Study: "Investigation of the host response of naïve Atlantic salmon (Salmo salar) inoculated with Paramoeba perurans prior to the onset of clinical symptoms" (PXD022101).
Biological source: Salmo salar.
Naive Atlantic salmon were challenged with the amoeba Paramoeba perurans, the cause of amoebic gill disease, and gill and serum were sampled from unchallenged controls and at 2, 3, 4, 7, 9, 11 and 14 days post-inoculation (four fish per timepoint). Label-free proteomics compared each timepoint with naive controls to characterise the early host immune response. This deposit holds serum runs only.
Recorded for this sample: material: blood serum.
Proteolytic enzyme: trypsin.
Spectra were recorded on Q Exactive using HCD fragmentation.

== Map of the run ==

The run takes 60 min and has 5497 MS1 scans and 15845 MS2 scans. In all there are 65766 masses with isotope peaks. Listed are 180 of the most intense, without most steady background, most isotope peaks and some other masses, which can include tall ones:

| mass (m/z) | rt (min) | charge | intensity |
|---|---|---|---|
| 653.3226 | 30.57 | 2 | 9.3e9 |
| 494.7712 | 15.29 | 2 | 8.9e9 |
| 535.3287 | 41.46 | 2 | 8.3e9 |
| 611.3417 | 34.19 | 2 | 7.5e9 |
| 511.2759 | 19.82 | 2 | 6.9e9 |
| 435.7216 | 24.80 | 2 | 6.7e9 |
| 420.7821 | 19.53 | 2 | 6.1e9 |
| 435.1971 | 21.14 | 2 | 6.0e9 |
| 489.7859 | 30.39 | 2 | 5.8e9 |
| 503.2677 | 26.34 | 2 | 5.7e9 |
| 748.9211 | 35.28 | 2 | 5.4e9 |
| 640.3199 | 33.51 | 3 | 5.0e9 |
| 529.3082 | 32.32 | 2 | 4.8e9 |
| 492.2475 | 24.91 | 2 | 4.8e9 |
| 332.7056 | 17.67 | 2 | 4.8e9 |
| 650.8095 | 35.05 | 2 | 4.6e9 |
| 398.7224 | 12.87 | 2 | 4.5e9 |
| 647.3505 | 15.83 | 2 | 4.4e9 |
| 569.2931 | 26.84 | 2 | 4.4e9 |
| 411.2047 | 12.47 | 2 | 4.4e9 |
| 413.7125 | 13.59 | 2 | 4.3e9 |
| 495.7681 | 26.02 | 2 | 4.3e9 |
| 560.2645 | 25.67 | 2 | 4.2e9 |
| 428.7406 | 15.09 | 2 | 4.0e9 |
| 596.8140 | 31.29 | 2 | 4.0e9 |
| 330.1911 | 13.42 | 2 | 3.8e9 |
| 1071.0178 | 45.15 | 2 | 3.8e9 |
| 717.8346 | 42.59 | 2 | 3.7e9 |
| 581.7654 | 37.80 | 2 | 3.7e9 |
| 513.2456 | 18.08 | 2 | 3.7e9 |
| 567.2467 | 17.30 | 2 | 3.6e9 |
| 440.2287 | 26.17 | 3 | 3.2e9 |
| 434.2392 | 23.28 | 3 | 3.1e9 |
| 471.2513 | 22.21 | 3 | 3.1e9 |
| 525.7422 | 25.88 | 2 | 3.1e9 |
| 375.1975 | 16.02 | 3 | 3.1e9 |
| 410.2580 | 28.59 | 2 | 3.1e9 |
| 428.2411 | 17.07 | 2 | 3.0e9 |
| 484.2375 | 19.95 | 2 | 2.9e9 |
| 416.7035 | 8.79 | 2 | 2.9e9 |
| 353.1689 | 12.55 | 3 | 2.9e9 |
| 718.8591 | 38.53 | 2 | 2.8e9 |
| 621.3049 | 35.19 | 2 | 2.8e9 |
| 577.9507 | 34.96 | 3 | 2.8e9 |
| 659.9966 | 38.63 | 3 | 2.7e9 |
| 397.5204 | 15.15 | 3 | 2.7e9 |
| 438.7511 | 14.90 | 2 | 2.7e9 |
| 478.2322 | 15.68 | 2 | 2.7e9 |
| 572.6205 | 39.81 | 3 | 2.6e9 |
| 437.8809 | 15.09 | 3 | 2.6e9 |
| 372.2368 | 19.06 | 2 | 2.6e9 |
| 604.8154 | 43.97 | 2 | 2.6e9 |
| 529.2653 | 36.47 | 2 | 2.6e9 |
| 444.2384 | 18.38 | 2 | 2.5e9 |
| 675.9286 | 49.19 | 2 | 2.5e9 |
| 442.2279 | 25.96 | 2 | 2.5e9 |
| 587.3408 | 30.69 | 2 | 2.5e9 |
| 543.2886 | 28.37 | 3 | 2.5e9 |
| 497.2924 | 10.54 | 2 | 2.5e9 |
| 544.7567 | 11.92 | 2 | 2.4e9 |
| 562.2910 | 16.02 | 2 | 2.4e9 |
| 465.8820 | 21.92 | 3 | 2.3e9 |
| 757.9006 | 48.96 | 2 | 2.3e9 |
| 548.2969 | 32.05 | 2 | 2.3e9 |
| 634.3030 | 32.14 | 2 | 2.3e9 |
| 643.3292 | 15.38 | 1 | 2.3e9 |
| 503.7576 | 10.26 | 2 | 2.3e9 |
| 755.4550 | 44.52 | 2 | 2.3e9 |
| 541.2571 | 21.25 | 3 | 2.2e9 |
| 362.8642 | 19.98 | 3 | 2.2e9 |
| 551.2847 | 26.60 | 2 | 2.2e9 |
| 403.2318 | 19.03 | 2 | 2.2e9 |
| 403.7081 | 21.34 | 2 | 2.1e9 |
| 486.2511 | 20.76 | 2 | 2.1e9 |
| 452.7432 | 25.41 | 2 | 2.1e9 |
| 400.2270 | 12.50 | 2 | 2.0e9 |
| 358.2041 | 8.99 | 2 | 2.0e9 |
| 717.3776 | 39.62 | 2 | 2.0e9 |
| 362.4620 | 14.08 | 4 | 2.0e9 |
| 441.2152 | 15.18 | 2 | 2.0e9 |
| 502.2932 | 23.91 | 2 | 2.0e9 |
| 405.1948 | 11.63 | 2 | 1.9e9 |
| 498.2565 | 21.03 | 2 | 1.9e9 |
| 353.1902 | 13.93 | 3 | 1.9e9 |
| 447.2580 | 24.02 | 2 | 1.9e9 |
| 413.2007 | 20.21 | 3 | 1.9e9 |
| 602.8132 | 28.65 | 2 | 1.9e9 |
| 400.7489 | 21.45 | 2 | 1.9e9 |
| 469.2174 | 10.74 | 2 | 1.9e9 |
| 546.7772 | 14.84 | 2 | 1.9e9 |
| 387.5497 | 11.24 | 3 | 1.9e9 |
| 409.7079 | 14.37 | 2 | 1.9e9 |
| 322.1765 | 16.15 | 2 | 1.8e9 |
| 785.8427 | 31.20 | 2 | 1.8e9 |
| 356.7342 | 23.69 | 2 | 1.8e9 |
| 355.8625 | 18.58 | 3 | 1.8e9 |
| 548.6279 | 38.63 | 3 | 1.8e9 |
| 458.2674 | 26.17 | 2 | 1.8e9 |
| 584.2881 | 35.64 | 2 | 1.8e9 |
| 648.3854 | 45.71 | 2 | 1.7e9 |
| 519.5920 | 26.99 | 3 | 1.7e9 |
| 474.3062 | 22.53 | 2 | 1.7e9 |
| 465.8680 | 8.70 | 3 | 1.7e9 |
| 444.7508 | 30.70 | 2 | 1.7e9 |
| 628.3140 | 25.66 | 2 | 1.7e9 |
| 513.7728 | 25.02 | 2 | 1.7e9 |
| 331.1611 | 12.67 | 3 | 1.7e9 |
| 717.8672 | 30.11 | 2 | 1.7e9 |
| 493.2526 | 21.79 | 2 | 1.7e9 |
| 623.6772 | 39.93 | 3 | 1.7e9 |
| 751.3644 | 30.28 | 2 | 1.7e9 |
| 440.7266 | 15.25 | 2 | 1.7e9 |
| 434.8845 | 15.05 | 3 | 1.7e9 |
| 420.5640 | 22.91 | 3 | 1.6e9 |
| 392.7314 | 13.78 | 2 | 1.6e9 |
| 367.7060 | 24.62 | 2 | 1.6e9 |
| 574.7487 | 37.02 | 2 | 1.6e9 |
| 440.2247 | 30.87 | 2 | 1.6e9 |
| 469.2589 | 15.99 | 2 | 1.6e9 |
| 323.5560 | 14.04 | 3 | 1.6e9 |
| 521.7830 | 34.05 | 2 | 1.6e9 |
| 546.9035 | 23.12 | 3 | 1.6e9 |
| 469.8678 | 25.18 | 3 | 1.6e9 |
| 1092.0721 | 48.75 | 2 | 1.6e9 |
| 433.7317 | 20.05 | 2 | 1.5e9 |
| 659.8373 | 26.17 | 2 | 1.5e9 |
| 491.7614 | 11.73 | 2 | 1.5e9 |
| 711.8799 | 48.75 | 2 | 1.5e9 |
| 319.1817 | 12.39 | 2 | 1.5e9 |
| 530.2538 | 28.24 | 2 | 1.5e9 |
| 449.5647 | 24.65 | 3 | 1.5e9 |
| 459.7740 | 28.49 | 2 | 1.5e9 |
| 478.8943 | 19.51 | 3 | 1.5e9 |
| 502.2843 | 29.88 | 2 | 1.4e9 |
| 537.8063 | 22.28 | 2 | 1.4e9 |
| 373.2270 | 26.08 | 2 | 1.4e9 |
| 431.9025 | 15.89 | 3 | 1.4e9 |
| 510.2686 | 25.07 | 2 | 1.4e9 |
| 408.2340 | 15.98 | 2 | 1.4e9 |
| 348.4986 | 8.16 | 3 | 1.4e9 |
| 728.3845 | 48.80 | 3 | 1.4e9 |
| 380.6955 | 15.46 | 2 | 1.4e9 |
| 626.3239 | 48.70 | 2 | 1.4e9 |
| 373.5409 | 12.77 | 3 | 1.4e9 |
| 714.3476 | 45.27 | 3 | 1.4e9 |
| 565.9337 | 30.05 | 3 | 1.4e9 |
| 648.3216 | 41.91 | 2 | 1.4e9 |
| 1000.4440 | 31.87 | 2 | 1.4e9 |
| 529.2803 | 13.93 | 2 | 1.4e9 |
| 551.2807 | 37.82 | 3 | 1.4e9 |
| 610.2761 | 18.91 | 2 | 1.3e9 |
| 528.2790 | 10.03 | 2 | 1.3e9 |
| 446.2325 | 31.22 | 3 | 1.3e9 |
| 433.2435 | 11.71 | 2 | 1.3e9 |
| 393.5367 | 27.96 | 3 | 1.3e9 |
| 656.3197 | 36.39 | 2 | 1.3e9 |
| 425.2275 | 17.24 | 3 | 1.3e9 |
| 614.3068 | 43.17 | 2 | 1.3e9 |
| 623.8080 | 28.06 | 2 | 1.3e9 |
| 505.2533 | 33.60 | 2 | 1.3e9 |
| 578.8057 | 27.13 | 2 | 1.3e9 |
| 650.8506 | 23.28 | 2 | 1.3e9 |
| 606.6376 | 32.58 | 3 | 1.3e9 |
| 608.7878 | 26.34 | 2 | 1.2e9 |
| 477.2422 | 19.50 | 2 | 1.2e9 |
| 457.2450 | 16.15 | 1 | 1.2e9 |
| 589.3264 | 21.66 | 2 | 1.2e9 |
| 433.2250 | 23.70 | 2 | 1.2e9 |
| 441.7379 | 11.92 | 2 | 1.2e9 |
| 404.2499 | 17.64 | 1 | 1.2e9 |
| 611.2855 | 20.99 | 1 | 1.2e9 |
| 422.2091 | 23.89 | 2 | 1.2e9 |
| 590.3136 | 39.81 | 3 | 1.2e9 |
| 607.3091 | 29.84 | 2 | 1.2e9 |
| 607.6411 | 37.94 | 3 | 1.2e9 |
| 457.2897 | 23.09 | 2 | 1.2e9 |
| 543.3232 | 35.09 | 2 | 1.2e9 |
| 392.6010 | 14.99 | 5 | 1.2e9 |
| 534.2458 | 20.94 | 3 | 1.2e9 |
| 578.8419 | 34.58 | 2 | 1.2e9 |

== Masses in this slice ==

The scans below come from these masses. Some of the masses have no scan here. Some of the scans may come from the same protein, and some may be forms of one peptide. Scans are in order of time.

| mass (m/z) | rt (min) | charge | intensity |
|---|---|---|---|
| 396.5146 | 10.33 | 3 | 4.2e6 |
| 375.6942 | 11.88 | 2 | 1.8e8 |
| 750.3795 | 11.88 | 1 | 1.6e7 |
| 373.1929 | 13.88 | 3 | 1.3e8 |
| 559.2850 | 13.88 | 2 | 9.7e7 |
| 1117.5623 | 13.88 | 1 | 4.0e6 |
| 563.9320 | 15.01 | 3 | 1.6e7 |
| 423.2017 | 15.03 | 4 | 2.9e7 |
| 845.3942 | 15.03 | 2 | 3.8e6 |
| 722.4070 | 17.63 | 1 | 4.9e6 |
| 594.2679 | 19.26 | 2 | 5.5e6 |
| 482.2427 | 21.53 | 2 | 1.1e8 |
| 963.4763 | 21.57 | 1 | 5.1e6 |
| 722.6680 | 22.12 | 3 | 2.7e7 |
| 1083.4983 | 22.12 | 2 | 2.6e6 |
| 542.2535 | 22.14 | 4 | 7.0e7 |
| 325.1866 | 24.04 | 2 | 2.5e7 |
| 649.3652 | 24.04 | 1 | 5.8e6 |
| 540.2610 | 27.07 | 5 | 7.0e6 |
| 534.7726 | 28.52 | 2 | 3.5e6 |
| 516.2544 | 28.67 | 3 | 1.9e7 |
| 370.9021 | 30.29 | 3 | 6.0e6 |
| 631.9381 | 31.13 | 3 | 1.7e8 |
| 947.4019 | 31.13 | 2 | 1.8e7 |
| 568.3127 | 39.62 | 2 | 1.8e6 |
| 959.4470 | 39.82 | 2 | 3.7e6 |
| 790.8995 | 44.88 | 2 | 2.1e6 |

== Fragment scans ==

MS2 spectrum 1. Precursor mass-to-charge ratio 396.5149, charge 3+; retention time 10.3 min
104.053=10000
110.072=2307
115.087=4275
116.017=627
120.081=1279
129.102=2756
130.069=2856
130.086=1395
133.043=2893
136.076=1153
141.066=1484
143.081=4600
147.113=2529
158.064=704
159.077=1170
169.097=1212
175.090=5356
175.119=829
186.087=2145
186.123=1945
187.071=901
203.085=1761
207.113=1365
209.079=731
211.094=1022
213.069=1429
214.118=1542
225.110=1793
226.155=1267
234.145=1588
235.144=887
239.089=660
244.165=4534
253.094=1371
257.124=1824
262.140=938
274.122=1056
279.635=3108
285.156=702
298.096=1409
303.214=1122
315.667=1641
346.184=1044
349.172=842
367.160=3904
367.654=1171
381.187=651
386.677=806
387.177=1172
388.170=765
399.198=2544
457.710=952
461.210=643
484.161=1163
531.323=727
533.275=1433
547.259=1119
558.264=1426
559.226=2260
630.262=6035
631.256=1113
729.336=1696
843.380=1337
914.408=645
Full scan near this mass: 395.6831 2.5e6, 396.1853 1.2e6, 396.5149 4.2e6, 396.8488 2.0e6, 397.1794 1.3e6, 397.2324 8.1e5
Fragment ions: 147.113 y1+ +K | 262.140 y2+ +D | 399.198 y3+ +H | 559.226 y4+ +C(cam) | 630.262 y5+ +A | 729.336 y6+ +V | 843.380 y7+ +N | 914.408 y8+ +A | 457.710 y8++ | 203.085 b2+ +MA | 274.122 b3+ +A | 558.264 b6+ +ANV | 129.102 y1-H2O+ | 130.086 y1-NH3+ | 381.187 y3-H2O+ | 175.090 a2+ | 214.118 internal AAA | 257.124 internal AAN | 285.156 internal ANV | 484.161 internal AC(cam)HD | 104.053 immonium M | 110.072 immonium H | 133.043 immonium C(cam)
Top hit: MAAANVAC(cam)HDK
Certainty: very strong
Protein: LOW QUALITY PROTEIN: complement factor I (cfi, A0ABM3EF61)

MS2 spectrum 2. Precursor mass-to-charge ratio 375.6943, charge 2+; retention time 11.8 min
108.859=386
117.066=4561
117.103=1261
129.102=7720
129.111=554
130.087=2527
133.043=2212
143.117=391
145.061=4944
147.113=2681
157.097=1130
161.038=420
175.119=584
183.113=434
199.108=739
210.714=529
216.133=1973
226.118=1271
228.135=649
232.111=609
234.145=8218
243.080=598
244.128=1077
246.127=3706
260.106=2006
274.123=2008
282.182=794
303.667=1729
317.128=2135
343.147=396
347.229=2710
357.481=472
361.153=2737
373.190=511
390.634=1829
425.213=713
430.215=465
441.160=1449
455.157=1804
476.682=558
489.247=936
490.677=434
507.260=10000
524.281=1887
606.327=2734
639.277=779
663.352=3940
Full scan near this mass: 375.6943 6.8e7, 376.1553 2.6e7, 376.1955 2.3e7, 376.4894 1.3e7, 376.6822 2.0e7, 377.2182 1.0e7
Fragment ions: 147.113 y1+ +K | 234.145 y2+ +S | 347.229 y3+ +L | 507.260 y4+ +C(cam) | 606.327 y5+ +V | 303.667 y5++ | 663.352 y6+ +G | 145.061 b2+ +SG | 244.128 b3+ +V | 129.102 y1-H2O+ | 130.087 y1-NH3+ | 489.247 y4-H2O+ | 226.118 b3-H2O+ | 117.066 a2+ | 216.133 a3+ | 157.097 internal GV | 232.111 internal VC(cam)-CO | 246.127 internal C(cam)L-CO | 260.106 internal VC(cam) | 274.123 internal C(cam)L | 317.128 internal GVC(cam) | 361.153 internal C(cam)LS | 373.190 internal VC(cam)L | 133.043 immonium C(cam)
Top hit: SGVC(cam)LSK
Certainty: very strong
Protein: LOW QUALITY PROTEIN: complement factor I (cfi, A0ABM3EF61)

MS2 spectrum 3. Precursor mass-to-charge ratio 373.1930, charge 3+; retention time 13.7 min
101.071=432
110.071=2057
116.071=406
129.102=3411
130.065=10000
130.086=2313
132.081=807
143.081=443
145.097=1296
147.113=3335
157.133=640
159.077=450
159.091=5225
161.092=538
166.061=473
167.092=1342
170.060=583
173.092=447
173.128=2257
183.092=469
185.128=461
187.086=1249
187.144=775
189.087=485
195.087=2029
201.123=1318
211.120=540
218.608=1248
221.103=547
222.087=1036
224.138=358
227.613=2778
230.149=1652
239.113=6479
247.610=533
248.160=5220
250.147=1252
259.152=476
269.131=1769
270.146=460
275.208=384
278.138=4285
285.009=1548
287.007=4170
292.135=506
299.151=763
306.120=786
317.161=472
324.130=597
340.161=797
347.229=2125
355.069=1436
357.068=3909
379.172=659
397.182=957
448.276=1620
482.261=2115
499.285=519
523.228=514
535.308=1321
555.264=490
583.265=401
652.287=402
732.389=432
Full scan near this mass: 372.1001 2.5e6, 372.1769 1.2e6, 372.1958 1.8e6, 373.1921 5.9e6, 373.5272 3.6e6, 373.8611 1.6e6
Fragment ions: 147.113 y1+ +K | 248.160 y2+ +T | 347.229 y3+ +V | 448.276 y4+ +T | 535.308 y5+ +S | 239.113 b2+ +TH | 340.161 b3+ +T | 397.182 b4+ +G | 583.265 b5+ +W | 292.135 b5++ | 129.102 y1-H2O+ | 130.086 y1-NH3+ | 230.149 y2-H2O+ | 116.071 y2-NH3++ | 259.152 y5-H2O++ | 221.103 b2-H2O+ | 379.172 b4-H2O+ | 652.287 b6-H2O+ | 211.120 a2+ | 555.264 a5+ | 110.071 immonium H | 159.091 immonium W
Top hit: THTGWSTVTK
Certainty: very strong
Protein: LOW QUALITY PROTEIN: complement factor I (cfi, A0ABM3EF61)

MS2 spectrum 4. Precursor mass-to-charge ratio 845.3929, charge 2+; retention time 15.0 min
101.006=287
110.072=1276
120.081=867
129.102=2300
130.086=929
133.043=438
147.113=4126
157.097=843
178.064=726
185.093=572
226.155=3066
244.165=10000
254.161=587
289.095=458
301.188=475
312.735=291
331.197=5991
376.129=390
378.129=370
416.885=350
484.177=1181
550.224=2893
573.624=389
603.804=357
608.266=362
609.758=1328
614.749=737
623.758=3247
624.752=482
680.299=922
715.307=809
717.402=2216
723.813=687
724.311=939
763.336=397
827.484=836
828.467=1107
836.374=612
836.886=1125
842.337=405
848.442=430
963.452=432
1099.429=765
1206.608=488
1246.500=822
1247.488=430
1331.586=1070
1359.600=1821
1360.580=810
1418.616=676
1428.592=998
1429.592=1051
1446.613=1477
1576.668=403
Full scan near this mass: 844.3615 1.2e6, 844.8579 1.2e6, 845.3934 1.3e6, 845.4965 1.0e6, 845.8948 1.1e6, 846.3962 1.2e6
Fragment ions: 147.113 y1+ +K | 244.165 y2+ +P | 331.197 y3+ +S | 848.442 y7+ | 1206.608 y10+ +SRD | 603.804 y10++ | 484.177 b5+ | 842.337 b8+ +SRD | 1099.429 b10+ +QE | 550.224 b10++ | 1246.500 b11+ +F | 623.758 b11++ | 1359.600 b12+ +I | 680.299 b12++ | 1446.613 b13+ +S | 723.813 b13++ | 129.102 y1-H2O+ | 130.086 y1-NH3+ | 226.155 y2-H2O+ | 614.749 b11-H2O++ | 1428.592 b13-H2O+ | 1429.592 b13-NH3+ | 715.307 b13-NH3++ | 763.336 b14-H2O++ | 1331.586 a12+ | 836.886 parent-NH3++ | 157.097 internal SP-CO | 185.093 internal SP | 110.072 immonium H | 120.081 immonium F | 724.311 b13++ 13C
Top hit: SGSHDSRDQEFISPK
Certainty: very strong
Protein: LOW QUALITY PROTEIN: complement factor I (cfi, A0ABM3EF61)

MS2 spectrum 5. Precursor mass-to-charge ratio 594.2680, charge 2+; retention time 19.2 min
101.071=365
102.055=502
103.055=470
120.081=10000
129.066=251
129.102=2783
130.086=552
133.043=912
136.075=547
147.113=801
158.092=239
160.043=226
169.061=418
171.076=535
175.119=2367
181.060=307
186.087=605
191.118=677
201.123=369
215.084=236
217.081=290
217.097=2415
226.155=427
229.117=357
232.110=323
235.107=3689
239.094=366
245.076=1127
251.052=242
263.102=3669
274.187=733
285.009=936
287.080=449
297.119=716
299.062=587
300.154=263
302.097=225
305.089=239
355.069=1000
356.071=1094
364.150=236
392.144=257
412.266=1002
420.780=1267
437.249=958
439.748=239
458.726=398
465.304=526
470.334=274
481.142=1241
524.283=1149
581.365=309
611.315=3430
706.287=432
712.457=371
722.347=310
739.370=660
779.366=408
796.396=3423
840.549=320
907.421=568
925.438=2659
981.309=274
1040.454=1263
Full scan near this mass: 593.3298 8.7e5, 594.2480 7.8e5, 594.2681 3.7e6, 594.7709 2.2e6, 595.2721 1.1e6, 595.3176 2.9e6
Fragment ions: 175.119 y1+ +R | 274.187 y2+ +V | 437.249 y3+ +Y | 524.283 y4+ +S | 611.315 y5+ +S | 739.370 y6+ +Q | 796.396 y7+ +G | 925.438 y8+ +E | 1040.454 y9+ +D | 263.102 b2+ +FD | 392.144 b3+ +E | 158.092 y1-NH3+ | 722.347 y6-NH3+ | 779.366 y7-NH3+ | 907.421 y8-H2O+ | 235.107 a2+ | 364.150 a3+ | 186.087 internal GQ | 217.081 internal DE-CO | 245.076 internal DE | 302.097 internal DEG | 101.071 immonium Q | 102.055 immonium E | 120.081 immonium F | 136.075 immonium Y
Top hit: FDEGQSSYVR
Certainty: very strong
Protein: Collagen alpha-1(XXII) chain isoform X1 (LOC106570233, A0A1S3M3L4)

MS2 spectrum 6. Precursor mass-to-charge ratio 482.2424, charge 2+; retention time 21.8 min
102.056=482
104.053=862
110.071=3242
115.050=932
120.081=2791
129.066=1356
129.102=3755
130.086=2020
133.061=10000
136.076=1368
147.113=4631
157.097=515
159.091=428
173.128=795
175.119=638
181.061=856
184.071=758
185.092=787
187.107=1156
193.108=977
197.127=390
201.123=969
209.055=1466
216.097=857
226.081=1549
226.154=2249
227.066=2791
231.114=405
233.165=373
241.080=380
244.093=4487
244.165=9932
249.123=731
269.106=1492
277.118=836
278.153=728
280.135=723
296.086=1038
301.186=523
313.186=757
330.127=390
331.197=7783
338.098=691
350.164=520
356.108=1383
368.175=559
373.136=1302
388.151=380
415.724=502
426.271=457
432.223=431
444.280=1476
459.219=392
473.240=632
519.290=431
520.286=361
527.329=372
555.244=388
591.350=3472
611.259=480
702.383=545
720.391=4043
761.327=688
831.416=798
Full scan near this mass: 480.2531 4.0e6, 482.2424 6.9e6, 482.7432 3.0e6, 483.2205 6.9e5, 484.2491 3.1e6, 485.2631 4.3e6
Compared with scan 4, this peptide measures about 726.30 Da lighter. Shared peaks include that scan's y1+, y2+ and y3+. Shifted by that mass: scan 4's b10+ to 373.136 (b3+ here).
Fragment ions: 147.113 y1+ +K | 244.165 y2+ +P | 331.197 y3+ +S | 444.280 y4+ +I | 591.350 y5+ +F | 720.391 y6+ +E | 244.093 b2+ +DQ | 373.136 b3+ +E | 129.102 y1-H2O+ | 130.086 y1-NH3+ | 226.154 y2-H2O+ | 313.186 y3-H2O+ | 426.271 y4-H2O+ | 702.383 y6-H2O+ | 831.416 y7-NH3+ | 415.724 y7-H2O++ | 226.081 b2-H2O+ | 227.066 b2-NH3+ | 356.108 b3-NH3+ | 216.097 a2+ | 473.240 parent-H2O++ | 157.097 internal SP-CO | 173.128 internal IS-CO | 185.092 internal SP | 201.123 internal IS | 249.123 internal EF-CO | 277.118 internal EF | 102.056 immonium E | 120.081 immonium F
Top hit: DQEFISPK
Certainty: very strong
Protein: LOW QUALITY PROTEIN: complement factor I (cfi, A0ABM3EF61)

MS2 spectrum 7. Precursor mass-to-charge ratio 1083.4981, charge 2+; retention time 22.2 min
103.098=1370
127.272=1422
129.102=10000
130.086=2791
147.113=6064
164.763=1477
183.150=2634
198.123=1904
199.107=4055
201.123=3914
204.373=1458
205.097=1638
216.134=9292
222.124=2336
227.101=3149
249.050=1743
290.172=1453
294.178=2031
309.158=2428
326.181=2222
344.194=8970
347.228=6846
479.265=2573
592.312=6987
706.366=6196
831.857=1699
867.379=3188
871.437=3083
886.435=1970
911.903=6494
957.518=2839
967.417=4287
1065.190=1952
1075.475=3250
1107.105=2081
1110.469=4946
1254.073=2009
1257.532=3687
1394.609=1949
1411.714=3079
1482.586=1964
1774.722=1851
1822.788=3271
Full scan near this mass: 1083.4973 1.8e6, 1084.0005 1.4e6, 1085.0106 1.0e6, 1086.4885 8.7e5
Fragment ions: 147.113 y1+ +K | 347.228 y3+ +SI | 867.379 y8+ | 1110.469 y11+ +GGE | 1257.532 y12+ +F | 1394.609 y13+ +H | 1822.788 y17+ | 911.903 y17++ | 216.134 b2+ +SK | 344.194 b3+ +Q | 129.102 y1-H2O+ | 130.086 y1-NH3+ | 967.417 y18-NH3++ | 198.123 b2-H2O+ | 199.107 b2-NH3+ | 326.181 b3-H2O+ | 201.123 internal SI | 205.097 internal FG
Top hit: SKQPIMSHFGGEGC(cam)STDSIK
Certainty: strong
Protein: LOW QUALITY PROTEIN: complement factor I (cfi, A0ABM3EF61)

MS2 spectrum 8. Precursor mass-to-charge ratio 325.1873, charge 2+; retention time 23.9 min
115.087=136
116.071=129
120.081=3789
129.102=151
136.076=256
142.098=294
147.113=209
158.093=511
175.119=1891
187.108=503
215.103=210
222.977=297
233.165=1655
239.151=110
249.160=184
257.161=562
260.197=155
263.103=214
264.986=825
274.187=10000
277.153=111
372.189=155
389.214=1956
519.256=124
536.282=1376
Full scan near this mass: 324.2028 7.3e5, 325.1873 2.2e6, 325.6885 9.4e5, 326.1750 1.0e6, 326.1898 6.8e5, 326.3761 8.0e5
Fragment ions: 147.113 y1+ +K | 536.282 y6+ | 389.214 b4+ | 129.102 y1-H2O+ | 187.108 y2-NH3+ | 372.189 y5-NH3+ | 519.256 y6-NH3+ | 233.165 a2+ | 120.081 immonium F
Top hit: LFGAGGK
Certainty: strong
Protein: Charged multivesicular body protein 4b (LOC106582625, A0A1S3P1B9)

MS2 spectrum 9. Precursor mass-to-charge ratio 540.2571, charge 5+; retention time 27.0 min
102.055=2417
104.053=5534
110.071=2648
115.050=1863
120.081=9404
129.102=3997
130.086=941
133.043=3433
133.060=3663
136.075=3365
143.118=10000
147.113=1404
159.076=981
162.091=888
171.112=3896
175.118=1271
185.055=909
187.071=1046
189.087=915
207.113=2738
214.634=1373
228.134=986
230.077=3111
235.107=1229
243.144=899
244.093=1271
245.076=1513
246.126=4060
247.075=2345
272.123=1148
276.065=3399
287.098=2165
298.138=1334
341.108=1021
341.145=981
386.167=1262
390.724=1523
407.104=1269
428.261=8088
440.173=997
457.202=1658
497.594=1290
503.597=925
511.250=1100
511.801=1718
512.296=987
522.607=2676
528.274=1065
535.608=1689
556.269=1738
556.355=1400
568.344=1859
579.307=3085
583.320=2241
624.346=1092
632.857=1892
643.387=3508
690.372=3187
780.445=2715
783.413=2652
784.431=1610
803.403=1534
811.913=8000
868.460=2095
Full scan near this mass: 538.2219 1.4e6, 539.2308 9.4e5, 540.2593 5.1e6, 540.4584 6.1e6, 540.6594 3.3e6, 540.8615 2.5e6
Fragment ions: 175.118 y1+ +R | 428.261 y4+ +PVG | 214.634 y4++ | 556.355 y5+ +K | 643.387 y6+ +S | 780.445 y7+ +H | 390.724 y7++ | 632.857 y11++ | 690.372 y12++ +D | 503.597 y13+++ +E | 522.607 y14+++ +G | 811.913 y15++ +G | 868.460 y16++ +L | 579.307 y16+++ | 171.112 b2+ +AV | 457.202 b5+ +NDG | 556.269 b6+ +V | 624.346 y11-NH3++ | 803.403 y15-NH3++ | 440.173 b5-NH3+ | 143.118 a2+ | 528.274 a6+ | 115.050 internal GG | 159.076 internal GE-CO | 187.071 internal GE | 228.134 internal IN | 230.077 internal ND | 243.144 internal NK | 244.093 internal GGE | 245.076 internal ED | 247.075 internal MD | 272.123 internal DGV | 276.065 internal DC(cam) | 287.098 internal NDG | 386.167 internal VNDG | 407.104 internal MDC(cam) | 102.055 immonium E | 104.053 immonium M | 110.071 immonium H | 133.043 immonium C(cam)
Top hit: AVNDGVMDC(cam)LGGEDEINKHSKPVGR
Certainty: strong
Protein: LOW QUALITY PROTEIN: complement factor I (cfi, A0ABM3EF61)

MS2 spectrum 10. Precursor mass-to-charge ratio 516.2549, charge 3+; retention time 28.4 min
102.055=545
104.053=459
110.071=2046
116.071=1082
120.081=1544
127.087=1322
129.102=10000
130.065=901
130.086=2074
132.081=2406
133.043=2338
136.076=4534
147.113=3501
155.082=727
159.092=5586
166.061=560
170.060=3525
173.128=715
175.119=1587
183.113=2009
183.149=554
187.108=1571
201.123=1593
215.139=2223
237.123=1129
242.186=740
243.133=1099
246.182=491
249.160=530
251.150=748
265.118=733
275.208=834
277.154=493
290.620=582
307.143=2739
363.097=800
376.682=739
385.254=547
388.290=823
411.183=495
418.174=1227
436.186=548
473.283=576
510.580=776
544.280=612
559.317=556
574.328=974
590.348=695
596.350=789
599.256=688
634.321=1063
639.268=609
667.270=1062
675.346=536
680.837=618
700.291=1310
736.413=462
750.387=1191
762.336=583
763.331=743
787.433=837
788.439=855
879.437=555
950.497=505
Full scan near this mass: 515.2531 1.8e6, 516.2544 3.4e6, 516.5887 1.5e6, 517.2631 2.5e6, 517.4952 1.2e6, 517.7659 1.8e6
Fragment ions: 147.113 y1+ +K | 275.208 y2+ +K | 388.290 y3+ +L | 590.348 y5+ +SD | 750.387 y6+ +C(cam) | 950.497 y8+ +SI | 544.280 y9++ +H | 680.837 y11++ +C(cam)L | 129.102 y1-H2O+ | 130.086 y1-NH3+ | 510.580 parent-NH3+++ | 363.097 internal C(cam)SD | 411.183 internal C(cam)LH | 110.071 immonium H | 133.043 immonium C(cam) | 159.092 immonium W
Top hit: WC(cam)LHSIC(cam)SDLKK
Certainty: very strong
Protein: Group XIIB secretory phospholipase A2-like protein (PG12B, B5XG86)

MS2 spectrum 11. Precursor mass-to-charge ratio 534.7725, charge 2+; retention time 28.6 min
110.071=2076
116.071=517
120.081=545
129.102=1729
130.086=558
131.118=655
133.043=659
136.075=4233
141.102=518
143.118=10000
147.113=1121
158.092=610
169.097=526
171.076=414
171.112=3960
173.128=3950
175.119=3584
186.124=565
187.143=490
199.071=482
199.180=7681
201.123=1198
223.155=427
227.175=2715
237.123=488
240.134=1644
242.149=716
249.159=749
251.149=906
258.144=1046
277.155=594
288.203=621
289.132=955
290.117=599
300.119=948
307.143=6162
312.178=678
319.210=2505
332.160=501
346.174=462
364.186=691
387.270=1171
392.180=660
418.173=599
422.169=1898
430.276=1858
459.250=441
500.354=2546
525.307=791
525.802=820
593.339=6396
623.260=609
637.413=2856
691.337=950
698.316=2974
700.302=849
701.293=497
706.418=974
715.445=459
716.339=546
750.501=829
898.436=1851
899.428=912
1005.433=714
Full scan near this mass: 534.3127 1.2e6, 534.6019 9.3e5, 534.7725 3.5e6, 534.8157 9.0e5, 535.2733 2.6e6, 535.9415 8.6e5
Fragment ions: 147.113 y1+ +K | 307.143 y2+ +C(cam) | 422.169 y3+ +D | 698.316 y5+ +YL | 898.436 y7+ +SL | 171.112 b2+ +AV | 258.144 b3+ +S | 129.102 y1-H2O+ | 130.086 y1-NH3+ | 289.132 y2-H2O+ | 290.117 y2-NH3+ | 240.134 b3-H2O+ | 143.118 a2+ | 346.174 internal SLY-H2O | 364.186 internal SLY | 392.180 internal YLD | 133.043 immonium C(cam) | 136.075 immonium Y
Top hit: AVSLYLDC(cam)K
Certainty: very strong
Protein: Collagen alpha-1(XXII) chain isoform X1 (LOC106570233, A0A1S3M3L4)

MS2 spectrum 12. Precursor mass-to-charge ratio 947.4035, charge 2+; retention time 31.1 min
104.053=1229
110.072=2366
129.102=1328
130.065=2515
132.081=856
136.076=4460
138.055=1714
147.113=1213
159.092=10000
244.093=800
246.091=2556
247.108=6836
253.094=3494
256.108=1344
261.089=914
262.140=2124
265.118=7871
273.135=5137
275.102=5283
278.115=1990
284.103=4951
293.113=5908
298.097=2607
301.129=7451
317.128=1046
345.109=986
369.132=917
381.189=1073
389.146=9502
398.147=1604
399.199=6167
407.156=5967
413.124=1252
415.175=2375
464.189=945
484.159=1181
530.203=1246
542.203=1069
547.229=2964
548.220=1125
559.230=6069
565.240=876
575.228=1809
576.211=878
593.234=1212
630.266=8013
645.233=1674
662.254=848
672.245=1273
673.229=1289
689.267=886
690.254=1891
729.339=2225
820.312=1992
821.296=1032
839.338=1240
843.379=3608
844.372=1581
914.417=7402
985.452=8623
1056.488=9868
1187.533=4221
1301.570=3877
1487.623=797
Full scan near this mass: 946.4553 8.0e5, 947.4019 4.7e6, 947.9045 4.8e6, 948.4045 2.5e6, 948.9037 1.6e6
Relative to scan 1, the neutral mass is about 706.27 Da heavier. The peaks in common include scan 1's y1+, y2+, y3+, y4+, y5+, y6+, y7+ and y8+.
Fragment ions: 147.113 y1+ +K | 262.140 y2+ +D | 399.199 y3+ +H | 559.230 y4+ +C(cam) | 630.266 y5+ +A | 729.339 y6+ +V | 843.379 y7+ +N | 914.417 y8+ +A | 985.452 y9+ +A | 1056.488 y10+ +A | 1187.533 y11+ +M | 1301.570 y12+ +N | 293.113 b2+ +EY | 407.156 b3+ +N | 593.234 b4+ +W | 129.102 y1-H2O+ | 381.189 y3-H2O+ | 542.203 y4-NH3+ | 275.102 b2-H2O+ | 389.146 b3-H2O+ | 575.228 b4-H2O+ | 576.211 b4-NH3+ | 689.267 b5-H2O+ | 690.254 b5-NH3+ | 820.312 b6-H2O+ | 821.296 b6-NH3+ | 265.118 a2+ | 565.240 a4+ | 246.091 internal NM | 253.094 internal HD | 273.135 internal NW-CO | 278.115 internal YN | 298.097 internal C(cam)H | 301.129 internal NW | 317.128 internal NMA | 369.132 internal AC(cam)H | 413.124 internal C(cam)HD | 415.175 internal NWN | 484.159 internal AC(cam)HD | 104.053 immonium M | 110.072 immonium H | 136.076 immonium Y | 159.092 immonium W
Top hit: EYNWNMAAANVAC(cam)HDK
Certainty: very strong
Protein: LOW QUALITY PROTEIN: complement factor I (cfi, A0ABM3EF61)

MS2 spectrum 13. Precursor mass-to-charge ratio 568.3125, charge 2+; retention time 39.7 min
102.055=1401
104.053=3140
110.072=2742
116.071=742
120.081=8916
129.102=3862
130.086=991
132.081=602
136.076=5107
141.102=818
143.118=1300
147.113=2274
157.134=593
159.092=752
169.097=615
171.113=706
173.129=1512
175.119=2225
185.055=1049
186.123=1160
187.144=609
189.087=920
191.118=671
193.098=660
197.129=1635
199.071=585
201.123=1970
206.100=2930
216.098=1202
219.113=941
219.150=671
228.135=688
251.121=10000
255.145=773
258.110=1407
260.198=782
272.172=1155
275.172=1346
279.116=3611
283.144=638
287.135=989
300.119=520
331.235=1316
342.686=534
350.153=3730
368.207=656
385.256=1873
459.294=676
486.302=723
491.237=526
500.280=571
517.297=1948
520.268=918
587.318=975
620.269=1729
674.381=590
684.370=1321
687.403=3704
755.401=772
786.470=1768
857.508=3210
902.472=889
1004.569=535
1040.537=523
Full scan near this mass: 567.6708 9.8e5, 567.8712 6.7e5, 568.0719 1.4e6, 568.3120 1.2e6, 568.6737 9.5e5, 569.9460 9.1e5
Fragment ions: 147.113 y1+ +K | 260.198 y2+ +L | 331.235 y3+ +A | 517.297 y5+ +GE | 687.403 y7+ +GI | 786.470 y8+ +V | 857.508 y9+ +A | 1004.569 y10+ +F | 279.116 b2+ +MF | 350.153 b3+ +A | 129.102 y1-H2O+ | 130.086 y1-NH3+ | 251.121 a2+ | 143.118 internal AV-CO | 171.113 internal AV | 191.118 internal FA-CO | 219.113 internal FA | 228.135 internal AVG | 258.110 internal GEA | 102.055 immonium E | 104.053 immonium M | 120.081 immonium F
Top hit: MFAVGIGEALK
Certainty: very strong
Protein: Collagen alpha-1(XXII) chain isoform X1 (LOC106570233, A0A1S3M3L4)

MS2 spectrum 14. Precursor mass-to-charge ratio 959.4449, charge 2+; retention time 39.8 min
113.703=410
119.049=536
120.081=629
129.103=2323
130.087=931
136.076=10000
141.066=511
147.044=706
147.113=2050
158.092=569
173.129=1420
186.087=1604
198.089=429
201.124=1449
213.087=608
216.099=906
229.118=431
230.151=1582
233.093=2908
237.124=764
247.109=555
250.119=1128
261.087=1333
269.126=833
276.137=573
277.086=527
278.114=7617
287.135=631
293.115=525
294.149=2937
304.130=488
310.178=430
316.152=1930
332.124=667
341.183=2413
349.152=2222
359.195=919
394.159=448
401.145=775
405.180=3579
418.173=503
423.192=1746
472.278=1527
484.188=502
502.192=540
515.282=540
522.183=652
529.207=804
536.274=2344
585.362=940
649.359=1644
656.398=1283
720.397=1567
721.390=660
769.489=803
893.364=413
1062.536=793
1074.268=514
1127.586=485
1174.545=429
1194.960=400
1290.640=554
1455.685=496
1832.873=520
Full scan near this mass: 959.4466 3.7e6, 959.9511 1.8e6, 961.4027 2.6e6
Fragment ions: 147.113 y1+ +K | 294.149 y2+ +M(ox) | 423.192 y3+ +E | 536.274 y4+ +I | 649.359 y5+ +L | 720.397 y6+ +A | 278.114 b2+ +YN | 349.152 b3+ +A | 129.103 y1-H2O+ | 130.087 y1-NH3+ | 230.151 y2-CH4SO+ | 276.137 y2-H2O+ | 359.195 y3-CH4SO+ | 405.180 y3-H2O+ | 472.278 y4-CH4SO+ | 585.362 y5-CH4SO+ | 656.398 y6-CH4SO+ | 261.087 b2-NH3+ | 332.124 b3-NH3+ | 250.119 a2+ | 158.092 internal NA-CO | 186.087 internal NA | 198.089 internal NT-H2O | 201.124 internal DI-CO | 216.099 internal NT | 229.118 internal DI | 269.126 internal ANT-H2O | 277.086 internal EM(ox) | 287.135 internal ANT | 293.115 internal YE | 394.159 internal TYE | 522.183 internal YEND | 136.076 immonium Y
Top hit: YNANTYENDIALIEM(ox)K
Certainty: very strong
Protein: LOW QUALITY PROTEIN: complement factor I (cfi, A0ABM3EF61)

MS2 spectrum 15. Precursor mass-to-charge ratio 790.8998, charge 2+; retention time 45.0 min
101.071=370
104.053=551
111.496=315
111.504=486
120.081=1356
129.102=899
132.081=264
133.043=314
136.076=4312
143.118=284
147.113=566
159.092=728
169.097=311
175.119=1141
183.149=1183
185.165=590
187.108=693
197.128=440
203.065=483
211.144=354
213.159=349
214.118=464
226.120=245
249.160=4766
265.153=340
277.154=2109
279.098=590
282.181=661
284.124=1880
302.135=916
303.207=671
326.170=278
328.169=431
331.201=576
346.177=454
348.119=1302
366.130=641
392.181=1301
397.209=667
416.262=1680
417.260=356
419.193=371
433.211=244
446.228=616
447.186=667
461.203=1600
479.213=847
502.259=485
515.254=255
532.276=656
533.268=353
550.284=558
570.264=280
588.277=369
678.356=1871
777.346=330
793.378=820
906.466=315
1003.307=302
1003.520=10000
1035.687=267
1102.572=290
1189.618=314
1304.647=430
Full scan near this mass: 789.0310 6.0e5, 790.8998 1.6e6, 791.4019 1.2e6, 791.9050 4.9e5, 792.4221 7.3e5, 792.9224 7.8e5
Fragment ions: 175.119 y1+ +R | 416.262 y3+ +LQ | 678.356 y5+ +FD | 793.378 y6+ +D | 906.466 y7+ +I | 1003.520 y8+ +P | 502.259 y8++ | 1189.618 y10+ +SV | 1304.647 y11+ +D | 277.154 b2+ +LY | 392.181 b3+ +D | 479.213 b4+ +S | 461.203 b4-H2O+ | 249.160 a2+ | 169.097 internal SV-H2O | 183.149 internal PI-CO | 187.108 internal SV | 197.128 internal VP | 203.065 internal DS | 211.144 internal PI | 279.098 internal YD | 284.124 internal DSV-H2O | 302.135 internal DSV | 326.170 internal PID | 348.119 internal YDS-H2O | 366.130 internal YDS | 101.071 immonium Q | 120.081 immonium F | 136.076 immonium Y
Top hit: LYDSVPIDFDLQR
Certainty: very strong
Protein: Collagen alpha-1(XXII) chain isoform X1 (LOC106570233, A0A1S3M3L4)

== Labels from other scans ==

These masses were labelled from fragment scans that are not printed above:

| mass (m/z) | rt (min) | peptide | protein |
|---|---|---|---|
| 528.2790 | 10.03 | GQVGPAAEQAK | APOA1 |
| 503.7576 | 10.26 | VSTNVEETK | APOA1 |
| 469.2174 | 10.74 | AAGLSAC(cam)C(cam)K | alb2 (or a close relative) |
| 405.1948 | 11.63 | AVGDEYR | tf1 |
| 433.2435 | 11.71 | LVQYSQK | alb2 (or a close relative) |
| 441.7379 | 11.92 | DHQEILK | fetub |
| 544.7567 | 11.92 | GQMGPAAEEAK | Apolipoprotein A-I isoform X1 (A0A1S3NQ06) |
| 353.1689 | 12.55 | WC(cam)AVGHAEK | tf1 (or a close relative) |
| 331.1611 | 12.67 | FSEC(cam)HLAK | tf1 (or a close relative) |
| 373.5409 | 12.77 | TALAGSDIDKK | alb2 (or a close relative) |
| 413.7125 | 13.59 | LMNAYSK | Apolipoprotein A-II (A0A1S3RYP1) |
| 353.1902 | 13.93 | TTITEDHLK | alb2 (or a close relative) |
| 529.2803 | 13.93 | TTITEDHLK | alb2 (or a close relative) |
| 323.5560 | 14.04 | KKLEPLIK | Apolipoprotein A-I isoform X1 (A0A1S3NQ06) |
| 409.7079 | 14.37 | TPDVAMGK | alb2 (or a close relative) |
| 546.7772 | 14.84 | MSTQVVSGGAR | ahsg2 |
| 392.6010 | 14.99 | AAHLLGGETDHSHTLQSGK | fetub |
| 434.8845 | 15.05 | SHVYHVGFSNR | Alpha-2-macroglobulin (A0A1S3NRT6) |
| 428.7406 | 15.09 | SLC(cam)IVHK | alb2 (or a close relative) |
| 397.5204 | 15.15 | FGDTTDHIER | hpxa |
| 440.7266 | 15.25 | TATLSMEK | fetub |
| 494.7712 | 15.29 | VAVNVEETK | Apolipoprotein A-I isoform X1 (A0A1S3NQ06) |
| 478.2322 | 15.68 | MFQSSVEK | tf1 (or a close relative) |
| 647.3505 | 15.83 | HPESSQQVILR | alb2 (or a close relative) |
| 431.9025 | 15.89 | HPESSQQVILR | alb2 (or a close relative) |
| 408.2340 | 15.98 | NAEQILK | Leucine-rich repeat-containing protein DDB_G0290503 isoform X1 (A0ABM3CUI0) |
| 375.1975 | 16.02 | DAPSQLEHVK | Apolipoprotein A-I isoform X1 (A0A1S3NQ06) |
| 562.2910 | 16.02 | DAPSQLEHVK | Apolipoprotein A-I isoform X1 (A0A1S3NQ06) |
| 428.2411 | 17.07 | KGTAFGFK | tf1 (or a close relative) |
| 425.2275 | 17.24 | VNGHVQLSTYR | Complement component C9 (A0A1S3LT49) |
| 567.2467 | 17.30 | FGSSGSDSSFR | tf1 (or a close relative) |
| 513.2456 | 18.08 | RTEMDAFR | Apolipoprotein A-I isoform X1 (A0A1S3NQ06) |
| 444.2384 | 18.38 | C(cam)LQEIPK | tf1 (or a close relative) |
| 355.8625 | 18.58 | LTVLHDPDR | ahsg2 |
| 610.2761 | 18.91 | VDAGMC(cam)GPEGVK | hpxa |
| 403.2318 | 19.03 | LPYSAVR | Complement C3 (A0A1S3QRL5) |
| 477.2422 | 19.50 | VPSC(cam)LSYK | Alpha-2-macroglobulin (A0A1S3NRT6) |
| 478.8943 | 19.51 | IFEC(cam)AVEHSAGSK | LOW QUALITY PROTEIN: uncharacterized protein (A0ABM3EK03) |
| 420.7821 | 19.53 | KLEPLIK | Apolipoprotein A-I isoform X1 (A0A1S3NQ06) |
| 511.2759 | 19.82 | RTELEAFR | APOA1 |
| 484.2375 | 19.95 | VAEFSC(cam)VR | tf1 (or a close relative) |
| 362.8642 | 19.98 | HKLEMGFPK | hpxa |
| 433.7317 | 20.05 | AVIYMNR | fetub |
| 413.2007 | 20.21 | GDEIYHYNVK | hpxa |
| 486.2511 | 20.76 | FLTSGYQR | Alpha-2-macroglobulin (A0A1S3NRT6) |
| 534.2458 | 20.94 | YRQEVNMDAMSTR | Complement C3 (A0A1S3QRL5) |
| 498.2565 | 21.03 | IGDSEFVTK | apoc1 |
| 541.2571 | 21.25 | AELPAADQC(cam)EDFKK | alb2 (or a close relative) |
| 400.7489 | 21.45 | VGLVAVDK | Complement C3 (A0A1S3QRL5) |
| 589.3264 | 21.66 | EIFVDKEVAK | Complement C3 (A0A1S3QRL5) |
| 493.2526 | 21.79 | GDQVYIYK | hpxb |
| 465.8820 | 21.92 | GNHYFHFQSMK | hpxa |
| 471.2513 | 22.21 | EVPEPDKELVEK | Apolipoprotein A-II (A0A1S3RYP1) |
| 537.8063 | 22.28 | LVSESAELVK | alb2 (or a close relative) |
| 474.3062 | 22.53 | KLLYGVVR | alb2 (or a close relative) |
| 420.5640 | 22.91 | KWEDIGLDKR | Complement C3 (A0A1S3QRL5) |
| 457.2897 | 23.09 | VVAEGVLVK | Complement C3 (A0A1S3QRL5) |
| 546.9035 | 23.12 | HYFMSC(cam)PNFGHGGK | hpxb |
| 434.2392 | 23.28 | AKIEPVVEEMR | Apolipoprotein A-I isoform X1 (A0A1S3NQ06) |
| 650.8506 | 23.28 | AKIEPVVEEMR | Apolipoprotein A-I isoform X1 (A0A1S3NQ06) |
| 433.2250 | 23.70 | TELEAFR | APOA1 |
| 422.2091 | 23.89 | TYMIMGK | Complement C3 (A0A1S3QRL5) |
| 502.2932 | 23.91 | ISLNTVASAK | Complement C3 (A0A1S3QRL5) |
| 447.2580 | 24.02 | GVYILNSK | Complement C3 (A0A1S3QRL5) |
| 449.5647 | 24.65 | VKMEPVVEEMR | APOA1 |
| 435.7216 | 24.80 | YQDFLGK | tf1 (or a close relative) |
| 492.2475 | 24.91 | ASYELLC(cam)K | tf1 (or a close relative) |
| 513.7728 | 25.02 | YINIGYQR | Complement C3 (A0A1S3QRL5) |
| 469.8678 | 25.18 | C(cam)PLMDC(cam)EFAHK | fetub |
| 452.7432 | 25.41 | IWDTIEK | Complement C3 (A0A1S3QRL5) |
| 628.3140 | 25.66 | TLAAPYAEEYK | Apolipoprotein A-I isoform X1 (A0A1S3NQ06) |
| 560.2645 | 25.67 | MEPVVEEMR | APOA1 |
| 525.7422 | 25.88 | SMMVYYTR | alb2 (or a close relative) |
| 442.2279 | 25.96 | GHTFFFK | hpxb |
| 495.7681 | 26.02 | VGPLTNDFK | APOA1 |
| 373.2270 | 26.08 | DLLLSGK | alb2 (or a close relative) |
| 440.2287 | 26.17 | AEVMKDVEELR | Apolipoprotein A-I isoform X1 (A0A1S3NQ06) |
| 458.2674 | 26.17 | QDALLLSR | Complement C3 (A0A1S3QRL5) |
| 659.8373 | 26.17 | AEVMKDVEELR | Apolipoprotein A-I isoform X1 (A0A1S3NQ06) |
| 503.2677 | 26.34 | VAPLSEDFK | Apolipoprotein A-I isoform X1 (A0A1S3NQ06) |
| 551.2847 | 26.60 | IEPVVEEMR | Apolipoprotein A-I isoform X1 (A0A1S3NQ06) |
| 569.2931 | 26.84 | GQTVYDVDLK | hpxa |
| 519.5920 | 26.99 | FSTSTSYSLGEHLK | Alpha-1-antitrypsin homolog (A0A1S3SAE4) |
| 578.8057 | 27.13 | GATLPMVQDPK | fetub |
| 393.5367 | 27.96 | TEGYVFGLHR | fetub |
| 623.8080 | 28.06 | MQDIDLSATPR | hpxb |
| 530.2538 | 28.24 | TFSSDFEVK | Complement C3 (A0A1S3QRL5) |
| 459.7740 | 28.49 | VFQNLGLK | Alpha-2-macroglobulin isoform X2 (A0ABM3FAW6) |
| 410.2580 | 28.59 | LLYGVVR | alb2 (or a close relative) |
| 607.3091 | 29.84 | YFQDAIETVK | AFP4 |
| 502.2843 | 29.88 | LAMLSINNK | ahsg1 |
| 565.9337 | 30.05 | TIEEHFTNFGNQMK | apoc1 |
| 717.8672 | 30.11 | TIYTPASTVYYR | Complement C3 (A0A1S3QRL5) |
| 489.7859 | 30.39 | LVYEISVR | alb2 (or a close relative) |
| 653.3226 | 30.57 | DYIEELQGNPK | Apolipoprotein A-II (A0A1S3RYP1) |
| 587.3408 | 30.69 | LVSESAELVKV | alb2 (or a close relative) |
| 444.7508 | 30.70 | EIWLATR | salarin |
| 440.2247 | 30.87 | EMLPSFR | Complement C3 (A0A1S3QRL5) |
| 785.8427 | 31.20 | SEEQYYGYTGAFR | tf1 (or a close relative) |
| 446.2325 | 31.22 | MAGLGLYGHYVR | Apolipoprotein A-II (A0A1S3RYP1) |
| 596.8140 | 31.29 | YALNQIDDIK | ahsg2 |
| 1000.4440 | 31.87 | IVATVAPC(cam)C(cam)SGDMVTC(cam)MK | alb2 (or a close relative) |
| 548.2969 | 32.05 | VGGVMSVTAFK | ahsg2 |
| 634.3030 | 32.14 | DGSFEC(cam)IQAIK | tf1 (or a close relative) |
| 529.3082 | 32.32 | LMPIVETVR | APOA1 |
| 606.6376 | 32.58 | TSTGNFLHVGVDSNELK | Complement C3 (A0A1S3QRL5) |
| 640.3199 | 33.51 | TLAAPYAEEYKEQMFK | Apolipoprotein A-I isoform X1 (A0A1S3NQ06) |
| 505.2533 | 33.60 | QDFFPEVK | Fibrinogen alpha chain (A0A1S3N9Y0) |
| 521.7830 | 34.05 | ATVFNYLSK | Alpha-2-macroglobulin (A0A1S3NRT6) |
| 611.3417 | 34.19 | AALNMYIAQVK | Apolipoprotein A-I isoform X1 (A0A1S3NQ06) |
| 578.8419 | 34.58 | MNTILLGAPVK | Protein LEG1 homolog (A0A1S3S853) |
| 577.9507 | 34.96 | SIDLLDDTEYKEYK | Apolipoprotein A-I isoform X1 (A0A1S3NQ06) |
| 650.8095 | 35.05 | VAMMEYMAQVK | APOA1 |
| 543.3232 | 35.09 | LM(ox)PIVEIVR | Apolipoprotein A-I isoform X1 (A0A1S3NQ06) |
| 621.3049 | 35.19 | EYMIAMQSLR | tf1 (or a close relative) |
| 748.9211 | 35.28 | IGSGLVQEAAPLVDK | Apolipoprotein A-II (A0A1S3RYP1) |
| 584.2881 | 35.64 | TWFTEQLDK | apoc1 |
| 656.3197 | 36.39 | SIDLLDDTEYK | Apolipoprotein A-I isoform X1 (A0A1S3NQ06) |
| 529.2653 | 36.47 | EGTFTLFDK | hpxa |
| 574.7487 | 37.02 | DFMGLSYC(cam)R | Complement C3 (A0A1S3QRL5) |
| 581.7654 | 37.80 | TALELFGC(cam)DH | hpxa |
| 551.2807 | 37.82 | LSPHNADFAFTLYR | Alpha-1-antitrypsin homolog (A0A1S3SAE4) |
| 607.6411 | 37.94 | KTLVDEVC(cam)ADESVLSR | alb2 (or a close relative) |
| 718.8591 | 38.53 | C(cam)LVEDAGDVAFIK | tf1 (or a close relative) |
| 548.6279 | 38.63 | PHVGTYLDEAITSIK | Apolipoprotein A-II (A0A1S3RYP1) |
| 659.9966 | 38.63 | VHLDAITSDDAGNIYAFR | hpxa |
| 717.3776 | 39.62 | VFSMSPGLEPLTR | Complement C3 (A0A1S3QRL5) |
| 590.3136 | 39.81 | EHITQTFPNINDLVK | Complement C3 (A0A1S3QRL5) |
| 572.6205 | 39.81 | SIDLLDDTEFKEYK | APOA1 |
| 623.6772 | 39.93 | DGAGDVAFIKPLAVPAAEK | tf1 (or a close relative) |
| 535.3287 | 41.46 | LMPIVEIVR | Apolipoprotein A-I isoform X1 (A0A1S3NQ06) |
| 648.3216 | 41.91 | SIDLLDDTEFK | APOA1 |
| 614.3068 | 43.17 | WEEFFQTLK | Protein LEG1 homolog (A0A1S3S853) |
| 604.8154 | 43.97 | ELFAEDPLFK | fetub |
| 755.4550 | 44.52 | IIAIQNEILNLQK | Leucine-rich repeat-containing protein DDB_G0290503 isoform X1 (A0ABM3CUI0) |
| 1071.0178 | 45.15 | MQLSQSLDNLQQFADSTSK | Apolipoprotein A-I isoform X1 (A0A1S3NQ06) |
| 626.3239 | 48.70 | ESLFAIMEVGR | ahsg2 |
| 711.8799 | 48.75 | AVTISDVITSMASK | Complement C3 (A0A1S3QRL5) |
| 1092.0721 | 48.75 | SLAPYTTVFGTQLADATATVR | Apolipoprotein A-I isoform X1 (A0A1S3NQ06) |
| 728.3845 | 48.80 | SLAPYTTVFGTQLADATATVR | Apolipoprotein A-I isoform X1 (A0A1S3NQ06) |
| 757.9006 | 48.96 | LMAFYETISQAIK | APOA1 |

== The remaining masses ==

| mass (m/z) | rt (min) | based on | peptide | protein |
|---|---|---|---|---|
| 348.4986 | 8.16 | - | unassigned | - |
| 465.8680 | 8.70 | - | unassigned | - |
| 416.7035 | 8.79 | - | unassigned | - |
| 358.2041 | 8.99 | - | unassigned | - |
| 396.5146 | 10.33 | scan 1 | MAAANVAC(cam)HDK | cfi |
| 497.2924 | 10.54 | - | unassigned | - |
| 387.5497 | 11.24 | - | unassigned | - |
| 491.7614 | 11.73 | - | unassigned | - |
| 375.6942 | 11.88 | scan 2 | SGVC(cam)LSK | cfi |
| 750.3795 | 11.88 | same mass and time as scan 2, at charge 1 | SGVC(cam)LSK | cfi |
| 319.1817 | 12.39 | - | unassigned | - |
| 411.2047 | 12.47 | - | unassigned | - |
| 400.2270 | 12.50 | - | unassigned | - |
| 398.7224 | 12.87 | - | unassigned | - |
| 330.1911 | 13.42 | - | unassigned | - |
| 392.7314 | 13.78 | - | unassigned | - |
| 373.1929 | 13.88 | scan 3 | THTGWSTVTK | cfi |
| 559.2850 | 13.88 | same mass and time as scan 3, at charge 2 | THTGWSTVTK | cfi |
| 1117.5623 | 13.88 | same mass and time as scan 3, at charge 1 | THTGWSTVTK | cfi |
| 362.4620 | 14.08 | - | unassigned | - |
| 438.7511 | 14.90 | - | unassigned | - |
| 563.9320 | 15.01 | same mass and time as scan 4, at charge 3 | SGSHDSRDQEFISPK | cfi |
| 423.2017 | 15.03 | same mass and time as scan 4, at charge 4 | SGSHDSRDQEFISPK | cfi |
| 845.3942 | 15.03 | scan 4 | SGSHDSRDQEFISPK | cfi |
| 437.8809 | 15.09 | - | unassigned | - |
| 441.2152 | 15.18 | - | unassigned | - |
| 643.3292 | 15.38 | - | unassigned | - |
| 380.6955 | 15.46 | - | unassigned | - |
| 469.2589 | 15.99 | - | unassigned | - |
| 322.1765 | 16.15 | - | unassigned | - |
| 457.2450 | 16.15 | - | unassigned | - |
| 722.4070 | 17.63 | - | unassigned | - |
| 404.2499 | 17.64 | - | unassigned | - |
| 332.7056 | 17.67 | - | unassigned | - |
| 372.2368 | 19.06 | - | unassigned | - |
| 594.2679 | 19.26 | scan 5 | FDEGQSSYVR | Collagen alpha-1(XXII) chain isoform X1 (A0A1S3M3L4) |
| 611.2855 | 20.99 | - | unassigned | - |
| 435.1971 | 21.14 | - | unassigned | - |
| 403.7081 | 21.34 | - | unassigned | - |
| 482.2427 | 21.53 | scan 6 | DQEFISPK | cfi |
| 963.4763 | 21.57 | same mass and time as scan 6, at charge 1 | DQEFISPK | cfi |
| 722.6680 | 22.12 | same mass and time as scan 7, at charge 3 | SKQPIMSHFGGEGC(cam)STDSIK | cfi |
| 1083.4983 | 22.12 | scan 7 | SKQPIMSHFGGEGC(cam)STDSIK | cfi |
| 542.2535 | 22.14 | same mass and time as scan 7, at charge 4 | SKQPIMSHFGGEGC(cam)STDSIK | cfi |
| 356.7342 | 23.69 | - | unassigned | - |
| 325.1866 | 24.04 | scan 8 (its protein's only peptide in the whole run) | LFGAGGK | Charged multivesicular body protein 4b (A0A1S3P1B9) (rests on one peptide) |
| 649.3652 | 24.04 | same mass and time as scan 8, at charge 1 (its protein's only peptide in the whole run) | LFGAGGK | Charged multivesicular body protein 4b (A0A1S3P1B9) (rests on one peptide) |
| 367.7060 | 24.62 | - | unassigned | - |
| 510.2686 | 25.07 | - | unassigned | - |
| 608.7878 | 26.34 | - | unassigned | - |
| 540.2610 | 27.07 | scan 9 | AVNDGVMDC(cam)LGGEDEINKHSKPVGR | cfi |
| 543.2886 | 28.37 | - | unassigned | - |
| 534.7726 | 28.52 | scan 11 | AVSLYLDC(cam)K | Collagen alpha-1(XXII) chain isoform X1 (A0A1S3M3L4) |
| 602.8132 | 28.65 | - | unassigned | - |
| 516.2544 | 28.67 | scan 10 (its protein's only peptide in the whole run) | WC(cam)LHSIC(cam)SDLKK | PG12B (rests on one peptide) |
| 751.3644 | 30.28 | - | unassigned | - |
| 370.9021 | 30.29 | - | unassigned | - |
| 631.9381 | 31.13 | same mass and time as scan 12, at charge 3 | EYNWNMAAANVAC(cam)HDK | cfi |
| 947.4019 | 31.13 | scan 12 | EYNWNMAAANVAC(cam)HDK | cfi |
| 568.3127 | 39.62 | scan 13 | MFAVGIGEALK | Collagen alpha-1(XXII) chain isoform X1 (A0A1S3M3L4) |
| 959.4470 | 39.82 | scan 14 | YNANTYENDIALIEM(ox)K | cfi |
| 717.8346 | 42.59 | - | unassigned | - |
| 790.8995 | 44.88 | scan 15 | LYDSVPIDFDLQR | Collagen alpha-1(XXII) chain isoform X1 (A0A1S3M3L4) |
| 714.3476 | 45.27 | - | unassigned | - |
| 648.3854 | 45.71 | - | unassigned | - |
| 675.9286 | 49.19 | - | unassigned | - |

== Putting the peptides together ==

- Scans 1, 2, 3, 4, 6, 7, 9, 12 and 14: 9 peptides of LOW QUALITY PROTEIN: complement factor I (cfi, A0ABM3EF61). These scans cover residues 173-192, 231-246, 358-364, 366-405, 524-539 and 675-684 of its 687 residues.
- Scans 5, 11, 13 and 15: 4 peptides of Collagen alpha-1(XXII) chain isoform X1 (LOC106570233, A0A1S3M3L4). These scans cover residues 173-183, 265-274, 378-386 and 411-423 of its 1624 residues.